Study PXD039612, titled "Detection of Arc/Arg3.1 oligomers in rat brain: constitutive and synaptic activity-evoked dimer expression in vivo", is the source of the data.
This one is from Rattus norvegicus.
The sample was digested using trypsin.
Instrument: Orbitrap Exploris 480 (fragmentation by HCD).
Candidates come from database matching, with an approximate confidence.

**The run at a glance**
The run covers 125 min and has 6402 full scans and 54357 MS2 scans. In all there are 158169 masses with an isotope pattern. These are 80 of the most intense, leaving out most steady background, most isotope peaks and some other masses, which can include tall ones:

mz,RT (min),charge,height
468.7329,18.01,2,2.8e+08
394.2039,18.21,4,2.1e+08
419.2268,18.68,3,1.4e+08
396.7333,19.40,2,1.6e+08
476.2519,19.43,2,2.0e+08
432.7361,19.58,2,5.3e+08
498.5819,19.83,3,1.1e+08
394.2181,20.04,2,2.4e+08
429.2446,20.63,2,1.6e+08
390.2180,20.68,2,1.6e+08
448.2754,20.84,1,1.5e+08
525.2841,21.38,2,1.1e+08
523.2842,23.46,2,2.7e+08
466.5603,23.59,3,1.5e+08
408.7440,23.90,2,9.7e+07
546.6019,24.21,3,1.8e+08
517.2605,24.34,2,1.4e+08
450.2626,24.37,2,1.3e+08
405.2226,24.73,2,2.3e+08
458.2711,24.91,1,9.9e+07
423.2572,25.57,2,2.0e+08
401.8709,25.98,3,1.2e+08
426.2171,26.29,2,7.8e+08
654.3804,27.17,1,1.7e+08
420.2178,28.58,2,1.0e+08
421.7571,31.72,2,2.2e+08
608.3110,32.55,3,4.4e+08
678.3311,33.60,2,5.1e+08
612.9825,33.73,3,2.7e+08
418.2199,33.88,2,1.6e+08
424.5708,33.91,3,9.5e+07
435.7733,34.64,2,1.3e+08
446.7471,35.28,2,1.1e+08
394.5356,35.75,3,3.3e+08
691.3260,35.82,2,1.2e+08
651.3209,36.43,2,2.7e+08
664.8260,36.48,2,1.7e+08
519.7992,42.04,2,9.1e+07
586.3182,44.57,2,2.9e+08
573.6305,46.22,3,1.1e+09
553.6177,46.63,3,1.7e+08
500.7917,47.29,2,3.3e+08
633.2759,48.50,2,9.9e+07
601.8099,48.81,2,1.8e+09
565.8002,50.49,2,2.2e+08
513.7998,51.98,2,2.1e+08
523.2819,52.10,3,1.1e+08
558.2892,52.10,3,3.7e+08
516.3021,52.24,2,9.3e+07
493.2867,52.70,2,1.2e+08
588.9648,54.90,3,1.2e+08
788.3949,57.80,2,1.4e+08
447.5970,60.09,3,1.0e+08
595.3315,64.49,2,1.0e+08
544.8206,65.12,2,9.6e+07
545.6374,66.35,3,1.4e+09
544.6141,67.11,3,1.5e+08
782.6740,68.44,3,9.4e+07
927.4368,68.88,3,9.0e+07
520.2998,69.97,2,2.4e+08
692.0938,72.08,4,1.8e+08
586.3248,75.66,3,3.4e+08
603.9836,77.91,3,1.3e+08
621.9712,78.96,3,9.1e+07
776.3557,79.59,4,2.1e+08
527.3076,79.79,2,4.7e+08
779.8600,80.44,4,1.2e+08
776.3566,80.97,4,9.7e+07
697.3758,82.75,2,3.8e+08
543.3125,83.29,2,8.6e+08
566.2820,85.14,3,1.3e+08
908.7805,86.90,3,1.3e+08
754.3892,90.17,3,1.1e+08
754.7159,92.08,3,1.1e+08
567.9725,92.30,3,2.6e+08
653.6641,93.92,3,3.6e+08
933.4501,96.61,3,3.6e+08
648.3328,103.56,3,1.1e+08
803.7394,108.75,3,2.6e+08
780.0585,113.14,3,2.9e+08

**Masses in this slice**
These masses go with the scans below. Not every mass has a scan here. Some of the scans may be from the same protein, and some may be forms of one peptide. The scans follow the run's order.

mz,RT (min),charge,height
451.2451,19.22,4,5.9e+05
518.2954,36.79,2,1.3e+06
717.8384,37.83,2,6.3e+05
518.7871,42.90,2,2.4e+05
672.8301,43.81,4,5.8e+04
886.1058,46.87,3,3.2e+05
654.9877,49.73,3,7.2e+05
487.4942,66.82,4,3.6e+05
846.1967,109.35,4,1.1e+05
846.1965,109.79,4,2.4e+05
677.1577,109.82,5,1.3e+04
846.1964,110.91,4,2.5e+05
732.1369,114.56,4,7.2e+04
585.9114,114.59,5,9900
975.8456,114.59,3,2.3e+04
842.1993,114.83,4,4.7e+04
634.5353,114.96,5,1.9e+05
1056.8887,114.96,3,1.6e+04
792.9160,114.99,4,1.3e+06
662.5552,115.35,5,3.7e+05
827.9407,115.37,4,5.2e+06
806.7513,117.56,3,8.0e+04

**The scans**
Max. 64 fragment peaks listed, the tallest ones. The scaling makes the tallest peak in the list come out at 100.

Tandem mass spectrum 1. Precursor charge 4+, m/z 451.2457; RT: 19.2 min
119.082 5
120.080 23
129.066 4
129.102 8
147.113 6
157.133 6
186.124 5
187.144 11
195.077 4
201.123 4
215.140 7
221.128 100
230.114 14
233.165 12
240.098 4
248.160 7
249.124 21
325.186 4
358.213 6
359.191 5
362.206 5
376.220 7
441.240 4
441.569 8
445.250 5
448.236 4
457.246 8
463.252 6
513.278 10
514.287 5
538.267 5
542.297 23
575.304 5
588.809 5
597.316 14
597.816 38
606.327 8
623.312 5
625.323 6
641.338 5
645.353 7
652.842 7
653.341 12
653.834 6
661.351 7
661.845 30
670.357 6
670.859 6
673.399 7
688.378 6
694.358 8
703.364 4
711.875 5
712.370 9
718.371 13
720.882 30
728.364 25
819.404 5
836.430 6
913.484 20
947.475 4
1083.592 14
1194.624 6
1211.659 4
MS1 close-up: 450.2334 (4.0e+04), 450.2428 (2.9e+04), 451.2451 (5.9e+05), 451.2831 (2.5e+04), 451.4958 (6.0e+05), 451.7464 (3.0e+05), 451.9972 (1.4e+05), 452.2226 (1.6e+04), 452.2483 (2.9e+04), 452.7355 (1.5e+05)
Assignments:
147.11 → y1 +K
248.16 → y2 +T
376.22 → y3 +Q
513.28 → y4 +H
641.34 → y5 +Q
728.36 → y6 +S
913.48 → y7 +K(cam)
457.25 → y7++
1083.59 → y9 +GI
542.30 → y9++
1211.66 → y10 +Q
606.33 → y10++
670.36 → y11++ +Q
720.88 → y12++ +T
249.12 → b2 +TF
362.21 → b3 +I
463.25 → b4 +T
645.35 → b11++
129.10 → y1-H2O
358.21 → y3-H2O
359.19 → y3-NH3
448.24 → y7-H2O++
1194.62 → y10-NH3
597.32 → y10-H2O++
597.82 → y10-NH3++
661.35 → y11-H2O++
661.85 → y11-NH3++
711.88 → y12-H2O++
712.37 → y12-NH3++
445.25 → b4-H2O
221.13 → a2
187.14 → internal IT-CO
215.14 → internal IT
230.11 → internal TQ
120.08 → immonium F
670.86 → y11++ 13C
Proposed peptide: TFITQQGIK(cam)SQHQTK, good
Source protein: AP-2 complex subunit mu (Ap2m1, P84092)

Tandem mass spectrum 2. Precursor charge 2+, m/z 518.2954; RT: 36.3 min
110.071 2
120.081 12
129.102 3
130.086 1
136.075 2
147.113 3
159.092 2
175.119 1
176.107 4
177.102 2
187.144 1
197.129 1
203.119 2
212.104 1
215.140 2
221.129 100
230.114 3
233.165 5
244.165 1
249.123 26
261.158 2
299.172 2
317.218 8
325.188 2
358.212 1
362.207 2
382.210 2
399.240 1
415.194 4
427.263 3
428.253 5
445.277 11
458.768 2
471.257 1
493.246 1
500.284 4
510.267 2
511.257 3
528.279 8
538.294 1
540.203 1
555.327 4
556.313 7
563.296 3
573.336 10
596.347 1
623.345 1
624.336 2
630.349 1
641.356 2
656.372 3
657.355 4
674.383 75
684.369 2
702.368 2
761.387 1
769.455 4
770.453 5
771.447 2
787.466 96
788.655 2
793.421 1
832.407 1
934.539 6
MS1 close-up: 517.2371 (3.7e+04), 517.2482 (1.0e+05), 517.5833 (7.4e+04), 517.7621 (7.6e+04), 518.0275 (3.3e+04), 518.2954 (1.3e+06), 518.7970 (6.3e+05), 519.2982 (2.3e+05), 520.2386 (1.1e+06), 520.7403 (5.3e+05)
Against scan 1, the neutral mass is about 766.38 Da lighter. Shared peaks include scan 1's b2, b3 and y1. Shifted by that mass: scan 1's y9 to 317.22 (y3 here), y10 to 445.28 (y4 here).
Assignments:
147.11 → y1 +K
317.22 → y3 +GI
445.28 → y4 +Q
573.34 → y5 +Q
674.38 → y6 +T
787.47 → y7 +I
934.54 → y8 +F
249.12 → b2 +TF
362.21 → b3 +I
129.10 → y1-H2O
130.09 → y1-NH3
428.25 → y4-NH3
556.31 → y5-NH3
656.37 → y6-H2O
657.36 → y6-NH3
769.46 → y7-H2O
458.77 → y8-H2O++
221.13 → a2
187.14 → internal IT-CO
197.13 → internal IT-H2O
212.10 → internal TQ-H2O
215.14 → internal IT
230.11 → internal TQ
233.17 → internal FI-CO
261.16 → internal FI
299.17 → internal QGI
415.19 → internal TQQG
471.26 → internal ITQQ
120.08 → immonium F
Proposed peptide: TFITQQGIK, firm
Source protein: AP-2 complex subunit mu (Ap2m1, P84092)

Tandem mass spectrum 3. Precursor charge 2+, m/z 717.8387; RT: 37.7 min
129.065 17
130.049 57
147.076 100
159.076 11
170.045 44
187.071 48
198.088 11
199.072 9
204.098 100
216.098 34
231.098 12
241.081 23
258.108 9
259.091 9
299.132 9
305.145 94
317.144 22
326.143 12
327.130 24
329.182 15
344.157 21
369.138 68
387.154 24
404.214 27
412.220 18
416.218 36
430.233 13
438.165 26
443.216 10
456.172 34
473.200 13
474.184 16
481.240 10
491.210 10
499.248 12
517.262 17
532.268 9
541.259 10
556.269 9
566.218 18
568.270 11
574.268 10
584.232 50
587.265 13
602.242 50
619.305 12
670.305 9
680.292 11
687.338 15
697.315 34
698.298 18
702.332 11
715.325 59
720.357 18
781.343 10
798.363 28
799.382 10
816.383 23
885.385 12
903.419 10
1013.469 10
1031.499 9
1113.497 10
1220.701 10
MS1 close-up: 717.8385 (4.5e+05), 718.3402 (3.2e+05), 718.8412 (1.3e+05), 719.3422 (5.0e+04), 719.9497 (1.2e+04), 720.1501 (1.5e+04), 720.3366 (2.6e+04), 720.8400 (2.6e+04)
Assignments:
147.08 → y1 +Q
204.10 → y2 +G
305.15 → y3 +T
404.21 → y4 +V
532.27 → y5 +Q
619.31 → y6 +S
720.36 → y7 +T
259.09 → b2 +EE
387.15 → b3 +Q
474.18 → b4 +S
602.24 → b5 +Q
715.33 → b6 +I
816.38 → b7 +T
903.42 → b8 +S
129.07 → y1-H2O
130.05 → y1-NH3
187.07 → y2-NH3
702.33 → y7-H2O
1031.50 → y10-NH3
241.08 → b2-H2O
369.14 → b3-H2O
456.17 → b4-H2O
584.23 → b5-H2O
697.32 → b6-H2O
698.30 → b6-NH3
798.36 → b7-H2O
885.39 → b8-H2O
1013.47 → b9-H2O
1113.50 → b10-NH3
231.10 → a2
159.08 → internal TG
198.09 → internal QS-H2O
216.10 → internal QS
258.11 → internal EQ
317.14 → internal TSQ
326.14 → internal QSQ-H2O
329.18 → internal SQI
344.16 → internal QSQ
430.23 → internal SQIT
473.20 → internal EQSQ
Proposed peptide: EEQSQITSQVTGQ, firm
Source protein: AP-2 complex subunit mu (Ap2m1, P84092)

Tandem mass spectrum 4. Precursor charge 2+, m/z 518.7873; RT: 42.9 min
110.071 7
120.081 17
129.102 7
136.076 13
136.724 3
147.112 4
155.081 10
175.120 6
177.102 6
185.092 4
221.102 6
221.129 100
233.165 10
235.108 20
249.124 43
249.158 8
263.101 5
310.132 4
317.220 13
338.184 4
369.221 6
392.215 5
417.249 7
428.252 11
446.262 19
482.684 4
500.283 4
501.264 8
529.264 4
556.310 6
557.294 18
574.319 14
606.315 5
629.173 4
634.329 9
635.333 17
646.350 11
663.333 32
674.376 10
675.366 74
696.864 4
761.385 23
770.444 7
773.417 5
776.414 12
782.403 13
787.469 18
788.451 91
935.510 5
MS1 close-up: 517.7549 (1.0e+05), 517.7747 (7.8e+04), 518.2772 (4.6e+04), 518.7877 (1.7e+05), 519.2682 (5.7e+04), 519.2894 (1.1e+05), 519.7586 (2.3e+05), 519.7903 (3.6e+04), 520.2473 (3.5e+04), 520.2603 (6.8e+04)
Compared with scan 2, the neutral mass is about 0.98 Da heavier. Shared peaks include scan 2's b2, y1 and y3. Moved by the same mass: scan 2's y4 to 446.26, y5 to 574.32, y6 to 675.37, y7 to 788.45, y8 to 935.51.
Assignments:
147.11 → y1 +K
317.22 → y3 +GI
446.26 → y4 +Q(deam)
574.32 → y5 +Q
675.37 → y6 +T
338.18 → y6++
788.45 → y7 +I
935.51 → y8 +F
249.12 → b2 +TF
129.10 → y1-H2O
428.25 → y4-H2O
557.29 → y5-NH3
770.44 → y7-H2O
221.13 → a2
120.08 → immonium F
Proposed peptide: TFITQQ(deam)GIK, firm
Source protein: AP-2 complex subunit mu (Ap2m1, P84092)

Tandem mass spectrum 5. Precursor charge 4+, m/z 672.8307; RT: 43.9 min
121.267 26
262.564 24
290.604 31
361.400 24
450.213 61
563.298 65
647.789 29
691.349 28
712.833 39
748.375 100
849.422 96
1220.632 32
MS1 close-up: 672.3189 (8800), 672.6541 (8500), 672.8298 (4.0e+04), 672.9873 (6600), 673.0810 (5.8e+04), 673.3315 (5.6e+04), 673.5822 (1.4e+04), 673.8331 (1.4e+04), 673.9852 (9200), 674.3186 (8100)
Assignments:
450.21 → y3 +GW(diox)R
563.30 → y4 +I
691.35 → y5 +Q
748.38 → y6 +G
849.42 → y7 +T
712.83 → b12++
647.79 → b11-NH3++
Proposed peptide: SQHQTKEEQSQITSQVTGQIGW(diox)R, tentative
Source protein: AP-2 complex subunit mu (Ap2m1, P84092), if the peptide is right

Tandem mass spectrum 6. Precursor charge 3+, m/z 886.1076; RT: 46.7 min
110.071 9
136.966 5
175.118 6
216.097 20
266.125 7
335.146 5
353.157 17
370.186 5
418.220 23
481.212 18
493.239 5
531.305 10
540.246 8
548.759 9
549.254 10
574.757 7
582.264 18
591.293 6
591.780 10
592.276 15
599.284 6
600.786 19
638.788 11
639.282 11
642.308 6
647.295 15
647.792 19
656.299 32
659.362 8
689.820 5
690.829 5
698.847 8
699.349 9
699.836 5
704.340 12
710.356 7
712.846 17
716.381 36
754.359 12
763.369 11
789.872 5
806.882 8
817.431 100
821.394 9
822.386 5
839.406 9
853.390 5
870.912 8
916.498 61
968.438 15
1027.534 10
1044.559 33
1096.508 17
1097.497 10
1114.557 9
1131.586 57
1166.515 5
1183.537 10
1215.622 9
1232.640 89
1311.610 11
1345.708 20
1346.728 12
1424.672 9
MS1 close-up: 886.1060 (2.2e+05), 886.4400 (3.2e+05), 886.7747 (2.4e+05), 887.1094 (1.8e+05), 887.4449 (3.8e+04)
Assignments:
175.12 → y1 +R
418.22 → y3 +GW
531.31 → y4 +I
659.36 → y5 +Q
716.38 → y6 +G
817.43 → y7 +T
916.50 → y8 +V
1044.56 → y9 +Q
1131.59 → y10 +S
1232.64 → y11 +T
1345.71 → y12 +I
216.10 → b2 +SQ
353.16 → b3 +H
481.21 → b4 +Q
582.26 → b5 +T
710.36 → b6 +K
839.41 → b7 +E
968.44 → b8 +E
1096.51 → b9 +Q
548.76 → b9++
1183.54 → b10 +S
592.28 → b10++
1311.61 → b11 +Q
656.30 → b11++
1424.67 → b12 +I
712.85 → b12++
763.37 → b13++ +T
806.88 → b14++ +S
870.91 → b15++ +Q
699.35 → y6-NH3
1027.53 → y9-NH3
1114.56 → y10-NH3
1215.62 → y11-NH3
335.15 → b3-H2O
821.39 → b7-H2O
822.39 → b7-NH3
540.25 → b9-NH3++
1166.52 → b10-NH3
647.30 → b11-H2O++
647.79 → b11-NH3++
704.34 → b12-NH3++
754.36 → b13-H2O++
266.13 → internal QH
110.07 → immonium H
Proposed peptide: SQHQTKEEQSQITSQVTGQIGWR, firm
Source protein: AP-2 complex subunit mu (Ap2m1, P84092)

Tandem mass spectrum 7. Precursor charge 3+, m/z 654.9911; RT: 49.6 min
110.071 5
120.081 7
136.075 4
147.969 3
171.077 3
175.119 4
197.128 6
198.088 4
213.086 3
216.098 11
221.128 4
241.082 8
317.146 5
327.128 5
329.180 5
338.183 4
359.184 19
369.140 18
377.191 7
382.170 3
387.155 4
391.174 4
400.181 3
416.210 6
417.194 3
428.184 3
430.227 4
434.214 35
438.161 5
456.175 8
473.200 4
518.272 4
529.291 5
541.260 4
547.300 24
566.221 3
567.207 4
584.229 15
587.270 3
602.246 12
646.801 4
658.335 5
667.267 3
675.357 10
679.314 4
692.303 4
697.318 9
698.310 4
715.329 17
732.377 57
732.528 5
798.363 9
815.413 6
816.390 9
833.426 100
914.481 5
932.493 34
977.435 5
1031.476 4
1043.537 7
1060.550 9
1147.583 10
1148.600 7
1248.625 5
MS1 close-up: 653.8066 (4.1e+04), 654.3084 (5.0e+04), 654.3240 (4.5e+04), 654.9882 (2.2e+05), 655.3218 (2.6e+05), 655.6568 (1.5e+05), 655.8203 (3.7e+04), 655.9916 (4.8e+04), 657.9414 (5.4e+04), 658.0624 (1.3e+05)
Compared with scan 3, this peptide measures about 528.29 Da heavier. Recurring here: scan 3's b3, b5 and b6. Moved by the same mass: scan 3's y1 to 675.36 (y5 here), y2 to 732.38 (y6 here), y3 to 833.43 (y7 here), y4 to 932.49 (y8 here), y5 to 1060.55 (y9 here).
Assignments:
175.12 → y1 +R
377.19 → y2 +W(ox)
434.21 → y3 +G
547.30 → y4 +I
675.36 → y5 +Q
338.18 → y5++
732.38 → y6 +G
833.43 → y7 +T
932.49 → y8 +V
1060.55 → y9 +Q
1147.58 → y10 +S
1248.63 → y11 +T
387.16 → b3 +EEQ
602.25 → b5 +SQ
715.33 → b6 +I
1031.48 → b9 +TSQ
359.18 → y2-H2O
417.19 → y3-NH3
529.29 → y4-H2O
658.34 → y5-NH3
815.41 → y7-H2O
914.48 → y8-H2O
1043.54 → y9-NH3
241.08 → b2-H2O
369.14 → b3-H2O
456.18 → b4-H2O
584.23 → b5-H2O
697.32 → b6-H2O
698.31 → b6-NH3
798.36 → b7-H2O
198.09 → internal QS-H2O
216.10 → internal QS
317.15 → internal TSQ
329.18 → internal SQI
430.23 → internal SQIT
473.20 → internal EQSQ
Proposed peptide: EEQSQITSQVTGQIGW(ox)R, good
Source protein: AP-2 complex subunit mu (Ap2m1, P84092)

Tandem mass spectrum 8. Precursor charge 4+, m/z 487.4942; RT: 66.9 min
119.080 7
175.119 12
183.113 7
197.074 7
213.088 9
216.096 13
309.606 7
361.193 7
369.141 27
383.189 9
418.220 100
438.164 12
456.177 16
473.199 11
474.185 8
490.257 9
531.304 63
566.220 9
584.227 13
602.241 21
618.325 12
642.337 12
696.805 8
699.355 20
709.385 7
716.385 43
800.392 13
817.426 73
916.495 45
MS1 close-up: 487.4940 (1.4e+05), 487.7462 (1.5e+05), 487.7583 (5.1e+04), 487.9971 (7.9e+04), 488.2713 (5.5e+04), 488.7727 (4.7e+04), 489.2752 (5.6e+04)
Relative to scan 7, the neutral mass is about 16.00 Da lighter. Recurring here: scan 7's b5 and y1. Shifted by that mass: that scan's y2 to 361.19, y3 to 418.22, y4 to 531.30, y6 to 716.39, y7 to 817.43.
Assignments:
175.12 → y1 +R
361.19 → y2 +W
418.22 → y3 +G
531.30 → y4 +I
716.39 → y6 +GQ
817.43 → y7 +T
916.50 → y8 +V
474.19 → b4
602.24 → b5 +Q
642.34 → y5-NH3
699.36 → y6-NH3
800.39 → y7-NH3
369.14 → b3-H2O
456.18 → b4-H2O
584.23 → b5-H2O
216.10 → internal QS
473.20 → internal EQSQ
Proposed peptide: EEQSQITSQVTGQIGWR, firm
Source protein: AP-2 complex subunit mu (Ap2m1, P84092)

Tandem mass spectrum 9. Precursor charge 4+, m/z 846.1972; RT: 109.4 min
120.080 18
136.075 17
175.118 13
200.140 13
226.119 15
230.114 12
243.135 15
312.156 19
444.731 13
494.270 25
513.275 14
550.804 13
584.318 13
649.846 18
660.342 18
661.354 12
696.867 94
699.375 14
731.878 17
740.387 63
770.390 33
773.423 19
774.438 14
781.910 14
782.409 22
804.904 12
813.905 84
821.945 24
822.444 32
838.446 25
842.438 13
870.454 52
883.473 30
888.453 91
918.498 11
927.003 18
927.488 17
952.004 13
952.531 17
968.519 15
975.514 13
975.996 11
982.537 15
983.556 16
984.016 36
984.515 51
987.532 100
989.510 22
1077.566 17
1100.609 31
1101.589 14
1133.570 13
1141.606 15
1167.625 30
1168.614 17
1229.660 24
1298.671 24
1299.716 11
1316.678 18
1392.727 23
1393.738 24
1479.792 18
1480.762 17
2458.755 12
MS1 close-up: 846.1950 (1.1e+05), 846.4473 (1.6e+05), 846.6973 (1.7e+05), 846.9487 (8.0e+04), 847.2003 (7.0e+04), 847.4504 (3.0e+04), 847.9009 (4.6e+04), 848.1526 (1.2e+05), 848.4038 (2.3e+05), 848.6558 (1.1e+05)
Assignments:
175.12 → y1 +R
770.39 → y7
883.47 → y8 +L
982.54 → y9 +V
1167.63 → y11 +GQ
584.32 → y11++
1392.73 → y13 +PQ
696.87 → y13++
1479.79 → y14 +S
740.39 → y14++
813.91 → y15++ +M(ox)
870.45 → y16++ +L
927.00 → y17++ +L
984.02 → y18++ +N
513.28 → b4
660.34 → b5 +F
773.42 → b6 +L
888.45 → b7 +D
444.73 → b7++
987.53 → b8 +V
494.27 → b8++
1100.61 → b9 +L
550.80 → b9++
1229.66 → b10 +E
1316.68 → b11 +S
821.95 → b14++ +VNL
952.00 → b16++ +LM(ox)
731.88 → y14-NH3++
781.91 → y15-CH4SO++
804.90 → y15-H2O++
838.45 → y16-CH4SO++
975.51 → y18-NH3++
1298.67 → b11-H2O
649.85 → b11-H2O++
699.38 → b12-H2O++
226.12 → internal PQ
243.14 → internal EL
120.08 → immonium F
782.41 → y15-CH4SO++ 13C
822.44 → b14++ 13C
984.52 → y18++ 13C
1393.74 → y13 13C
Proposed peptide: RNELFLDVLESVNLLM(ox)SPQGQVLSAH(cam)VSGR, fair
Source protein: AP-2 complex subunit mu (Ap2m1, P84092), if the peptide is right

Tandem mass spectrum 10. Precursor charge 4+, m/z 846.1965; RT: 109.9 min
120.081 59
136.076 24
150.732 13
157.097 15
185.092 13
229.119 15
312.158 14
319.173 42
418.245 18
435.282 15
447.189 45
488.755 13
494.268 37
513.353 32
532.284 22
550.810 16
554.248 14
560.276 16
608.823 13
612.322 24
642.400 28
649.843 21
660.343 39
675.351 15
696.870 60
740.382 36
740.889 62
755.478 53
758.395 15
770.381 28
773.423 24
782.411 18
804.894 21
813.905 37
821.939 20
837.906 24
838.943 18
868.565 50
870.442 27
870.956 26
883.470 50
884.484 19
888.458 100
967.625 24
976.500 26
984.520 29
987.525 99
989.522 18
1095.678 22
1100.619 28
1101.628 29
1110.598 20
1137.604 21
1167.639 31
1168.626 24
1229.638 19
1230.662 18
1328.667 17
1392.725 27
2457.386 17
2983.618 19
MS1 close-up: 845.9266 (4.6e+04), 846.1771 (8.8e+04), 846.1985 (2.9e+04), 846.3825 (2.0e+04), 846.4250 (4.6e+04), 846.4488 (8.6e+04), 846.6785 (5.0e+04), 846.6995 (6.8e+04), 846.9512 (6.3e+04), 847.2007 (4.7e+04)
Assignments:
319.17 → y3 +SGR
418.25 → y4 +V
612.32 → y5 +H(cam)
770.38 → y7 +SA
883.47 → y8 +L
1110.60 → y10 +QV
1167.64 → y11 +G
1392.73 → y13 +PQ
696.87 → y13++
740.38 → y14++ +S
813.91 → y15++ +M(ox)
870.44 → y16++ +L
660.34 → b5
773.42 → b6 +L
888.46 → b7 +D
987.53 → b8 +V
494.27 → b8++
1100.62 → b9 +L
550.81 → b9++
1229.64 → b10 +E
821.94 → b14++
804.89 → y15-H2O++
649.84 → b11-H2O++
157.10 → internal SP-CO
185.09 → internal SP
229.12 → internal LD
120.08 → immonium F
740.89 → y14++ 13C
1101.63 → b9 13C
Proposed peptide: RNELFLDVLESVNLLM(ox)SPQGQVLSAH(cam)VSGR, good
Source protein: AP-2 complex subunit mu (Ap2m1, P84092)

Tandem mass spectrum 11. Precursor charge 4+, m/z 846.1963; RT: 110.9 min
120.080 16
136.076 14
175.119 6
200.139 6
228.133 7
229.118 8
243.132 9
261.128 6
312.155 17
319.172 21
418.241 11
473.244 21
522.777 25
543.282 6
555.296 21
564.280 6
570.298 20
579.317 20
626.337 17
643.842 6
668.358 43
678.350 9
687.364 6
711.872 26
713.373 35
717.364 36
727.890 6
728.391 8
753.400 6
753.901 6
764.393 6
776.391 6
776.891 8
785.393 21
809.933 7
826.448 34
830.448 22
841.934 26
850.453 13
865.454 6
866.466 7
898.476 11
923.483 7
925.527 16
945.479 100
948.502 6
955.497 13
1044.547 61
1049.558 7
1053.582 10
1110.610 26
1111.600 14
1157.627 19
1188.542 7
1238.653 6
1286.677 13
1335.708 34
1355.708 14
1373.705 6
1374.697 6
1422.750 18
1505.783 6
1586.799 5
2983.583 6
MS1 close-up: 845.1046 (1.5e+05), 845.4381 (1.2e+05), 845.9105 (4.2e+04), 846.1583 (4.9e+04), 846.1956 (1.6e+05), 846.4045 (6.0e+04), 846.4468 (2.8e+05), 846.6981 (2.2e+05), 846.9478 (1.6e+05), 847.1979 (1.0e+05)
Assignments:
175.12 → y1 +R
319.17 → y3 +SG
418.24 → y4 +V
555.30 → y5 +H
626.34 → y6 +A
713.37 → y7 +S
826.45 → y8 +L
925.53 → y9 +V
1053.58 → y10 +Q
1110.61 → y11 +G
1238.65 → y12 +Q
1335.71 → y13 +P
668.36 → y13++
1422.75 → y14 +S
711.87 → y14++
785.39 → y15++ +M(ox)
841.93 → y16++ +L
898.48 → y17++ +L
955.50 → y18++ +N
570.30 → b4
717.36 → b5 +F
830.45 → b6 +L
945.48 → b7 +D
473.24 → b7++
1044.55 → b8 +V
522.78 → b8++
1157.63 → b9 +L
579.32 → b9++
1286.68 → b10 +E
643.84 → b10++
1373.71 → b11 +S
687.36 → b11++
1586.80 → b13 +VN
850.45 → b14++ +L
1505.78 → y15-CH4SO
776.39 → y15-H2O++
776.89 → y15-NH3++
809.93 → y16-CH4SO++
1355.71 → b11-H2O
678.35 → b11-H2O++
727.89 → b12-H2O++
200.14 → internal NL-CO
228.13 → internal NL
229.12 → internal LD
243.13 → internal LE
261.13 → internal LM(ox)
120.08 → immonium F
728.39 → b12-H2O++ 13C
1374.70 → b11 13C
Proposed peptide: RNE(cam)LFLDVLESVNLLM(ox)SPQGQVLSAHVSGR, tentative; (cam)-RNELFLDVLESVNLLM(ox)SPQGQVLSAHVSGR, speculative
Localization is not certain.
Source protein: AP-2 complex subunit mu (Ap2m1, P84092), if the peptide is right

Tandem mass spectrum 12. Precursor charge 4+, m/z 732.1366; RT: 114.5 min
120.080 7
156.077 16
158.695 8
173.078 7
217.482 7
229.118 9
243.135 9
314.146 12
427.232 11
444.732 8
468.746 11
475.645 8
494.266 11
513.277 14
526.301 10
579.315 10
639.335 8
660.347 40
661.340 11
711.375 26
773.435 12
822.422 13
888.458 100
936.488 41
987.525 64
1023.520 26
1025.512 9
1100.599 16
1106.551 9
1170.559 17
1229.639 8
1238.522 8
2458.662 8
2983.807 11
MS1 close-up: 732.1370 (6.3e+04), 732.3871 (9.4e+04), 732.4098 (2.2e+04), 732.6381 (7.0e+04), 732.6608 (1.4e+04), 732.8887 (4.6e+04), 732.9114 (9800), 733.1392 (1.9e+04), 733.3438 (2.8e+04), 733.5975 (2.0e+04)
Against scan 10, this peptide measures about 456.24 Da lighter. The peaks in common include that scan's b5, b6, b7, b8, b8++, b9 and b10. Shifted by that mass, divided by the ion's charge: that scan's y5 to 156.08 (y1 here), y7 to 314.15 (y3 here), y8 to 427.23 (y4 here), y13 to 936.49 (y9 here), y13++ to 468.75 (y9++ here).
Assignments:
156.08 → y1 +H
314.15 → y3 +SA
427.23 → y4 +L
526.30 → y5 +V
711.38 → y7 +GQ
936.49 → y9 +PQ
468.75 → y9++
1023.52 → y10 +S
1170.56 → y11 +M(ox)
513.28 → b4
660.35 → b5 +F
773.44 → b6 +L
888.46 → b7 +D
444.73 → b7++
987.53 → b8 +V
494.27 → b8++
1100.60 → b9 +L
1229.64 → b10 +E
1106.55 → y11-CH4SO
229.12 → internal LD
243.14 → internal EL
120.08 → immonium F
Proposed peptide: RNELFLDVLESVNLLM(ox)SPQGQVLSAH, firm
Source protein: AP-2 complex subunit mu (Ap2m1, P84092)

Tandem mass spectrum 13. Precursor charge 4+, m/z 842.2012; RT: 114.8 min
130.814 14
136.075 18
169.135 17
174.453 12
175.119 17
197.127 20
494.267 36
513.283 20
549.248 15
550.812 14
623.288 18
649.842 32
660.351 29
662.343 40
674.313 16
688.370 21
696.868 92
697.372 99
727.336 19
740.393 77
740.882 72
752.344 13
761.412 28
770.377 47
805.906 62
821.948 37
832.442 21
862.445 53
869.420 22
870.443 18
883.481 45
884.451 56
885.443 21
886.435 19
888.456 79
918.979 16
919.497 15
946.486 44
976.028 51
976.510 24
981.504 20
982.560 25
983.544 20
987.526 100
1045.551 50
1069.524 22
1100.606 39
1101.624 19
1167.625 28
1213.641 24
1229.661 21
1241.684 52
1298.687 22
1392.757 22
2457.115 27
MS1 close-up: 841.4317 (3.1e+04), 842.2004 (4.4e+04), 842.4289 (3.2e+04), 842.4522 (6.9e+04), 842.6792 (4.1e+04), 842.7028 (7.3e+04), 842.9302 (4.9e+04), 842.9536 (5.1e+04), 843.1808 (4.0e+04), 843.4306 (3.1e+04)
Assignments:
175.12 → y1 +R
770.38 → y7
883.48 → y8 +L
982.56 → y9 +V
1167.63 → y11 +GQ
1392.76 → y13 +PQ
696.87 → y13++
740.39 → y14++ +S
805.91 → y15++ +M
862.45 → y16++ +L
918.98 → y17++ +L
976.03 → y18++ +N
513.28 → b4
660.35 → b5 +F
888.46 → b7 +LD
987.53 → b8 +V
494.27 → b8++
1100.61 → b9 +L
550.81 → b9++
1229.66 → b10 +E
821.95 → b14++
1298.69 → b23++
1045.55 → b28+++
688.37 → y13-NH3++
870.44 → b7-H2O
649.84 → b11-H2O++
697.37 → y13++ 13C
Proposed peptide: RNELFLDVLESVNLLMSPQGQVLSAH(cam)VSGR, speculative
Source protein: AP-2 complex subunit mu (Ap2m1, P84092), if the peptide is right

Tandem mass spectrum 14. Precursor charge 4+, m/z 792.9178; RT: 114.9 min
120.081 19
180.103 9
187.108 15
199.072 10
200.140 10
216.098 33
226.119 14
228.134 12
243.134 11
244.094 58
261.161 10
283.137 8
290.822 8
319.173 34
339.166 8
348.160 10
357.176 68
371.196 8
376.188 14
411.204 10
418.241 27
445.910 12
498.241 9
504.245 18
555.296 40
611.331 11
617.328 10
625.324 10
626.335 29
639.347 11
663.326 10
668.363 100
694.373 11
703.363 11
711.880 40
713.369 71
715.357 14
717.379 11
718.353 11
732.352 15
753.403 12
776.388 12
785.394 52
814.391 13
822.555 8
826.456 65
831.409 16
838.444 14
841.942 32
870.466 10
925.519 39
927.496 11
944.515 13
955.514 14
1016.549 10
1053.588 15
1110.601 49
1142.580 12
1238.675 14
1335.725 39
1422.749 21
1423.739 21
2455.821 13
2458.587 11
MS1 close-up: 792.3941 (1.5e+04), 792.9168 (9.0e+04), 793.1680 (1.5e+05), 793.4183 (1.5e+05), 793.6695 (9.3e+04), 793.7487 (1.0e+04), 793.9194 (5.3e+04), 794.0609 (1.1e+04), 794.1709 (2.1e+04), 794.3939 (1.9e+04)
Assignments:
319.17 → y3 +SGR
418.24 → y4 +V
555.30 → y5 +H
626.34 → y6 +A
713.37 → y7 +S
826.46 → y8 +L
925.52 → y9 +V
1053.59 → y10 +Q
1110.60 → y11 +G
1238.68 → y12 +Q
1335.73 → y13 +P
668.36 → y13++
445.91 → y13+++
1422.75 → y14 +S
711.88 → y14++
785.39 → y15++ +M(ox)
841.94 → y16++ +L
955.51 → y18++ +NL
244.09 → b2 +NE
357.18 → b3 +L
504.25 → b4 +F
617.33 → b5 +L
732.35 → b6 +D
831.41 → b7 +V
944.52 → b8 +L
611.33 → y12-NH3++
703.36 → y14-NH3++
776.39 → y15-H2O++
339.17 → b3-H2O
814.39 → b7-NH3
927.50 → b8-NH3
1142.58 → b10-H2O
216.10 → a2
187.11 → internal SV
200.14 → internal NL-CO
226.12 → internal PQ
228.13 → internal NL
243.13 → internal EL
261.16 → internal LF
348.16 → internal LM(ox)S
376.19 → internal FLD
120.08 → immonium F
Proposed peptide: NELFLDVLESVNLLM(ox)SPQGQVLSAHVSGR, firm
Source protein: AP-2 complex subunit mu (Ap2m1, P84092)

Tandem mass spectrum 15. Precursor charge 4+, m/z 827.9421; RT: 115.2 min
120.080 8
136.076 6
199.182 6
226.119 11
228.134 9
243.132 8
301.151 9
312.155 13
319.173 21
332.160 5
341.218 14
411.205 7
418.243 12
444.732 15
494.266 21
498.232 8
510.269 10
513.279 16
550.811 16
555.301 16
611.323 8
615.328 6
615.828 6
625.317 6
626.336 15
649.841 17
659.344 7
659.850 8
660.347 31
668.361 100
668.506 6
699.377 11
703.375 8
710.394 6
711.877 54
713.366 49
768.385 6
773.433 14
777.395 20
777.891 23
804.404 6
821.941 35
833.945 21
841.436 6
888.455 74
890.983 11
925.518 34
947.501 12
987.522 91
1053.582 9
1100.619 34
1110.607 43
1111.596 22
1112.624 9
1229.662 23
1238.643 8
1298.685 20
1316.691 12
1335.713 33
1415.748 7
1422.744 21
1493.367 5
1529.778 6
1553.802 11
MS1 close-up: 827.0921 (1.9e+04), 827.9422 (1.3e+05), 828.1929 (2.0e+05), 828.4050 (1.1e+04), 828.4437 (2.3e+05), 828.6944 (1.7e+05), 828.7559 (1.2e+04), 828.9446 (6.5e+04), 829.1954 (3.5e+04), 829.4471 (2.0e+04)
Against scan 10, the neutral mass is about 73.02 Da lighter. Recurring here: scan 10's b8, b8++, b9, b9++, b10, b14++, y3 and y4. Shifted by that mass, divided by the ion's charge: scan 10's y15++ to 777.40, y16++ to 833.95.
Assignments:
319.17 → y3 +SGR
418.24 → y4 +V
555.30 → y5 +H
626.34 → y6 +A
713.37 → y7 +S
925.52 → y9 +VL
1053.58 → y10 +Q
1110.61 → y11 +G
1238.64 → y12 +Q
1335.71 → y13 +P
668.36 → y13++
1422.74 → y14 +S
711.88 → y14++
1553.80 → y15 +M
777.40 → y15++
833.95 → y16++ +L
947.50 → y18++ +NL
513.28 → b4
660.35 → b5 +F
773.43 → b6 +L
888.46 → b7 +D
444.73 → b7++
987.52 → b8 +V
494.27 → b8++
1100.62 → b9 +L
550.81 → b9++
1229.66 → b10 +E
615.33 → b10++
1316.69 → b11 +S
1415.75 → b12 +V
1529.78 → b13 +N
821.94 → b14++ +L
1298.69 → b23++
611.32 → y12-NH3++
659.34 → y13-H2O++
659.85 → y13-NH3++
703.38 → y14-NH3++
768.39 → y15-H2O++
649.84 → b11-H2O++
699.38 → b12-H2O++
226.12 → internal PQ
228.13 → internal NL
243.13 → internal EL
301.15 → internal SVN
341.22 → internal NLL
510.27 → internal PQGQV
120.08 → immonium F
615.83 → b10++ 13C
777.89 → y15++ 13C
Proposed peptide: RNELFLDVLESVNLLMSPQGQVLSAHVSGR, firm
Source protein: AP-2 complex subunit mu (Ap2m1, P84092)

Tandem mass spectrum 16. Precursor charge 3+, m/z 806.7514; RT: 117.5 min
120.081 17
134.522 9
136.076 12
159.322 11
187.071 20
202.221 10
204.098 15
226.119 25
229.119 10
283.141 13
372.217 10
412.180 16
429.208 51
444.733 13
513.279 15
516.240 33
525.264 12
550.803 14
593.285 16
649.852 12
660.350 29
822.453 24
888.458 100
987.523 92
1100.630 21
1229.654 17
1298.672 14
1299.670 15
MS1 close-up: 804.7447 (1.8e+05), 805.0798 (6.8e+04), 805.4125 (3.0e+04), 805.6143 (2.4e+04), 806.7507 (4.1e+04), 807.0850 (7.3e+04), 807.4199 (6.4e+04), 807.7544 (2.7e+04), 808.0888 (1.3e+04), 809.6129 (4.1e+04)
Compared with scan 12, the neutral mass is about 507.28 Da lighter. Shared peaks include scan 12's b4, b5, b7, b7++, b8 and b10. Shifted by that mass: scan 12's y9 to 429.21 (y4 here), y10 to 516.24 (y5 here).
Assignments:
204.10 → y2 +GQ
429.21 → y4 +PQ
516.24 → y5 +S
513.28 → b4
660.35 → b5 +F
888.46 → b7 +LD
444.73 → b7++
987.52 → b8 +V
1100.63 → b9 +L
550.80 → b9++
1229.65 → b10 +E
187.07 → y2-NH3
412.18 → y4-NH3
1298.67 → b11-H2O
1299.67 → b11-NH3
649.85 → b11-H2O++
226.12 → internal PQ
229.12 → internal LD
283.14 → internal PQG
120.08 → immonium F
Proposed peptide: RNELFLDVLESVNLLM(ox)SPQGQ, good
Source protein: AP-2 complex subunit mu (Ap2m1, P84092)

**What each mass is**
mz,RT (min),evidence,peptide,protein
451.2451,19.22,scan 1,TFITQQGIK(cam)SQHQTK,Ap2m1
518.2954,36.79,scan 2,TFITQQGIK,Ap2m1
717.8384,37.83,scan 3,EEQSQITSQVTGQ,Ap2m1
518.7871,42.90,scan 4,TFITQQ(deam)GIK,Ap2m1
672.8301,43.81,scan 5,SQHQTKEEQSQITSQVTGQIGW(diox)R (only a guess),"Ap2m1, if the peptide is right"
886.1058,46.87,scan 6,SQHQTKEEQSQITSQVTGQIGWR,Ap2m1
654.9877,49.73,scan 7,EEQSQITSQVTGQIGW(ox)R,Ap2m1
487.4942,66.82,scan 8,EEQSQITSQVTGQIGWR,Ap2m1
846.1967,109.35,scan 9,RNELFLDVLESVNLLM(ox)SPQGQVLSAH(cam)VSGR (uncertain),"Ap2m1, if the peptide is right"
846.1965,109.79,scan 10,RNELFLDVLESVNLLM(ox)SPQGQVLSAH(cam)VSGR,Ap2m1
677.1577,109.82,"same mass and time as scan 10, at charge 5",RNELFLDVLESVNLLM(ox)SPQGQVLSAH(cam)VSGR,Ap2m1
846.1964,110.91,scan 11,RNE(cam)LFLDVLESVNLLM(ox)SPQGQVLSAHVSGR (only a guess),"Ap2m1, if the peptide is right"
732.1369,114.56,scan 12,RNELFLDVLESVNLLM(ox)SPQGQVLSAH,Ap2m1
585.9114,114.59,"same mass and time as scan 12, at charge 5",RNELFLDVLESVNLLM(ox)SPQGQVLSAH,Ap2m1
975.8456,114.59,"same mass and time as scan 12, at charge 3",RNELFLDVLESVNLLM(ox)SPQGQVLSAH,Ap2m1
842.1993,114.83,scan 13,RNELFLDVLESVNLLMSPQGQVLSAH(cam)VSGR (only a guess),"Ap2m1, if the peptide is right"
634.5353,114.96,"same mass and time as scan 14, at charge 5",NELFLDVLESVNLLM(ox)SPQGQVLSAHVSGR,Ap2m1
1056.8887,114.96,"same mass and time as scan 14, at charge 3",NELFLDVLESVNLLM(ox)SPQGQVLSAHVSGR,Ap2m1
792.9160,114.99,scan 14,NELFLDVLESVNLLM(ox)SPQGQVLSAHVSGR,Ap2m1
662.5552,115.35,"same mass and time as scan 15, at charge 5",RNELFLDVLESVNLLMSPQGQVLSAHVSGR,Ap2m1
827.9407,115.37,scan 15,RNELFLDVLESVNLLMSPQGQVLSAHVSGR,Ap2m1
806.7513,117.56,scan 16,RNELFLDVLESVNLLM(ox)SPQGQ,Ap2m1

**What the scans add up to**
- Scans 1, 2, 3, 4, 6, 7, 8, 10, 12, 14, 15 and 16: 9 peptides of AP-2 complex subunit mu (Ap2m1, P84092). These scans cover residues 131-162 and 170-199 of its 435 residues. Scans 5, 9, 11 and 13 may belong here too.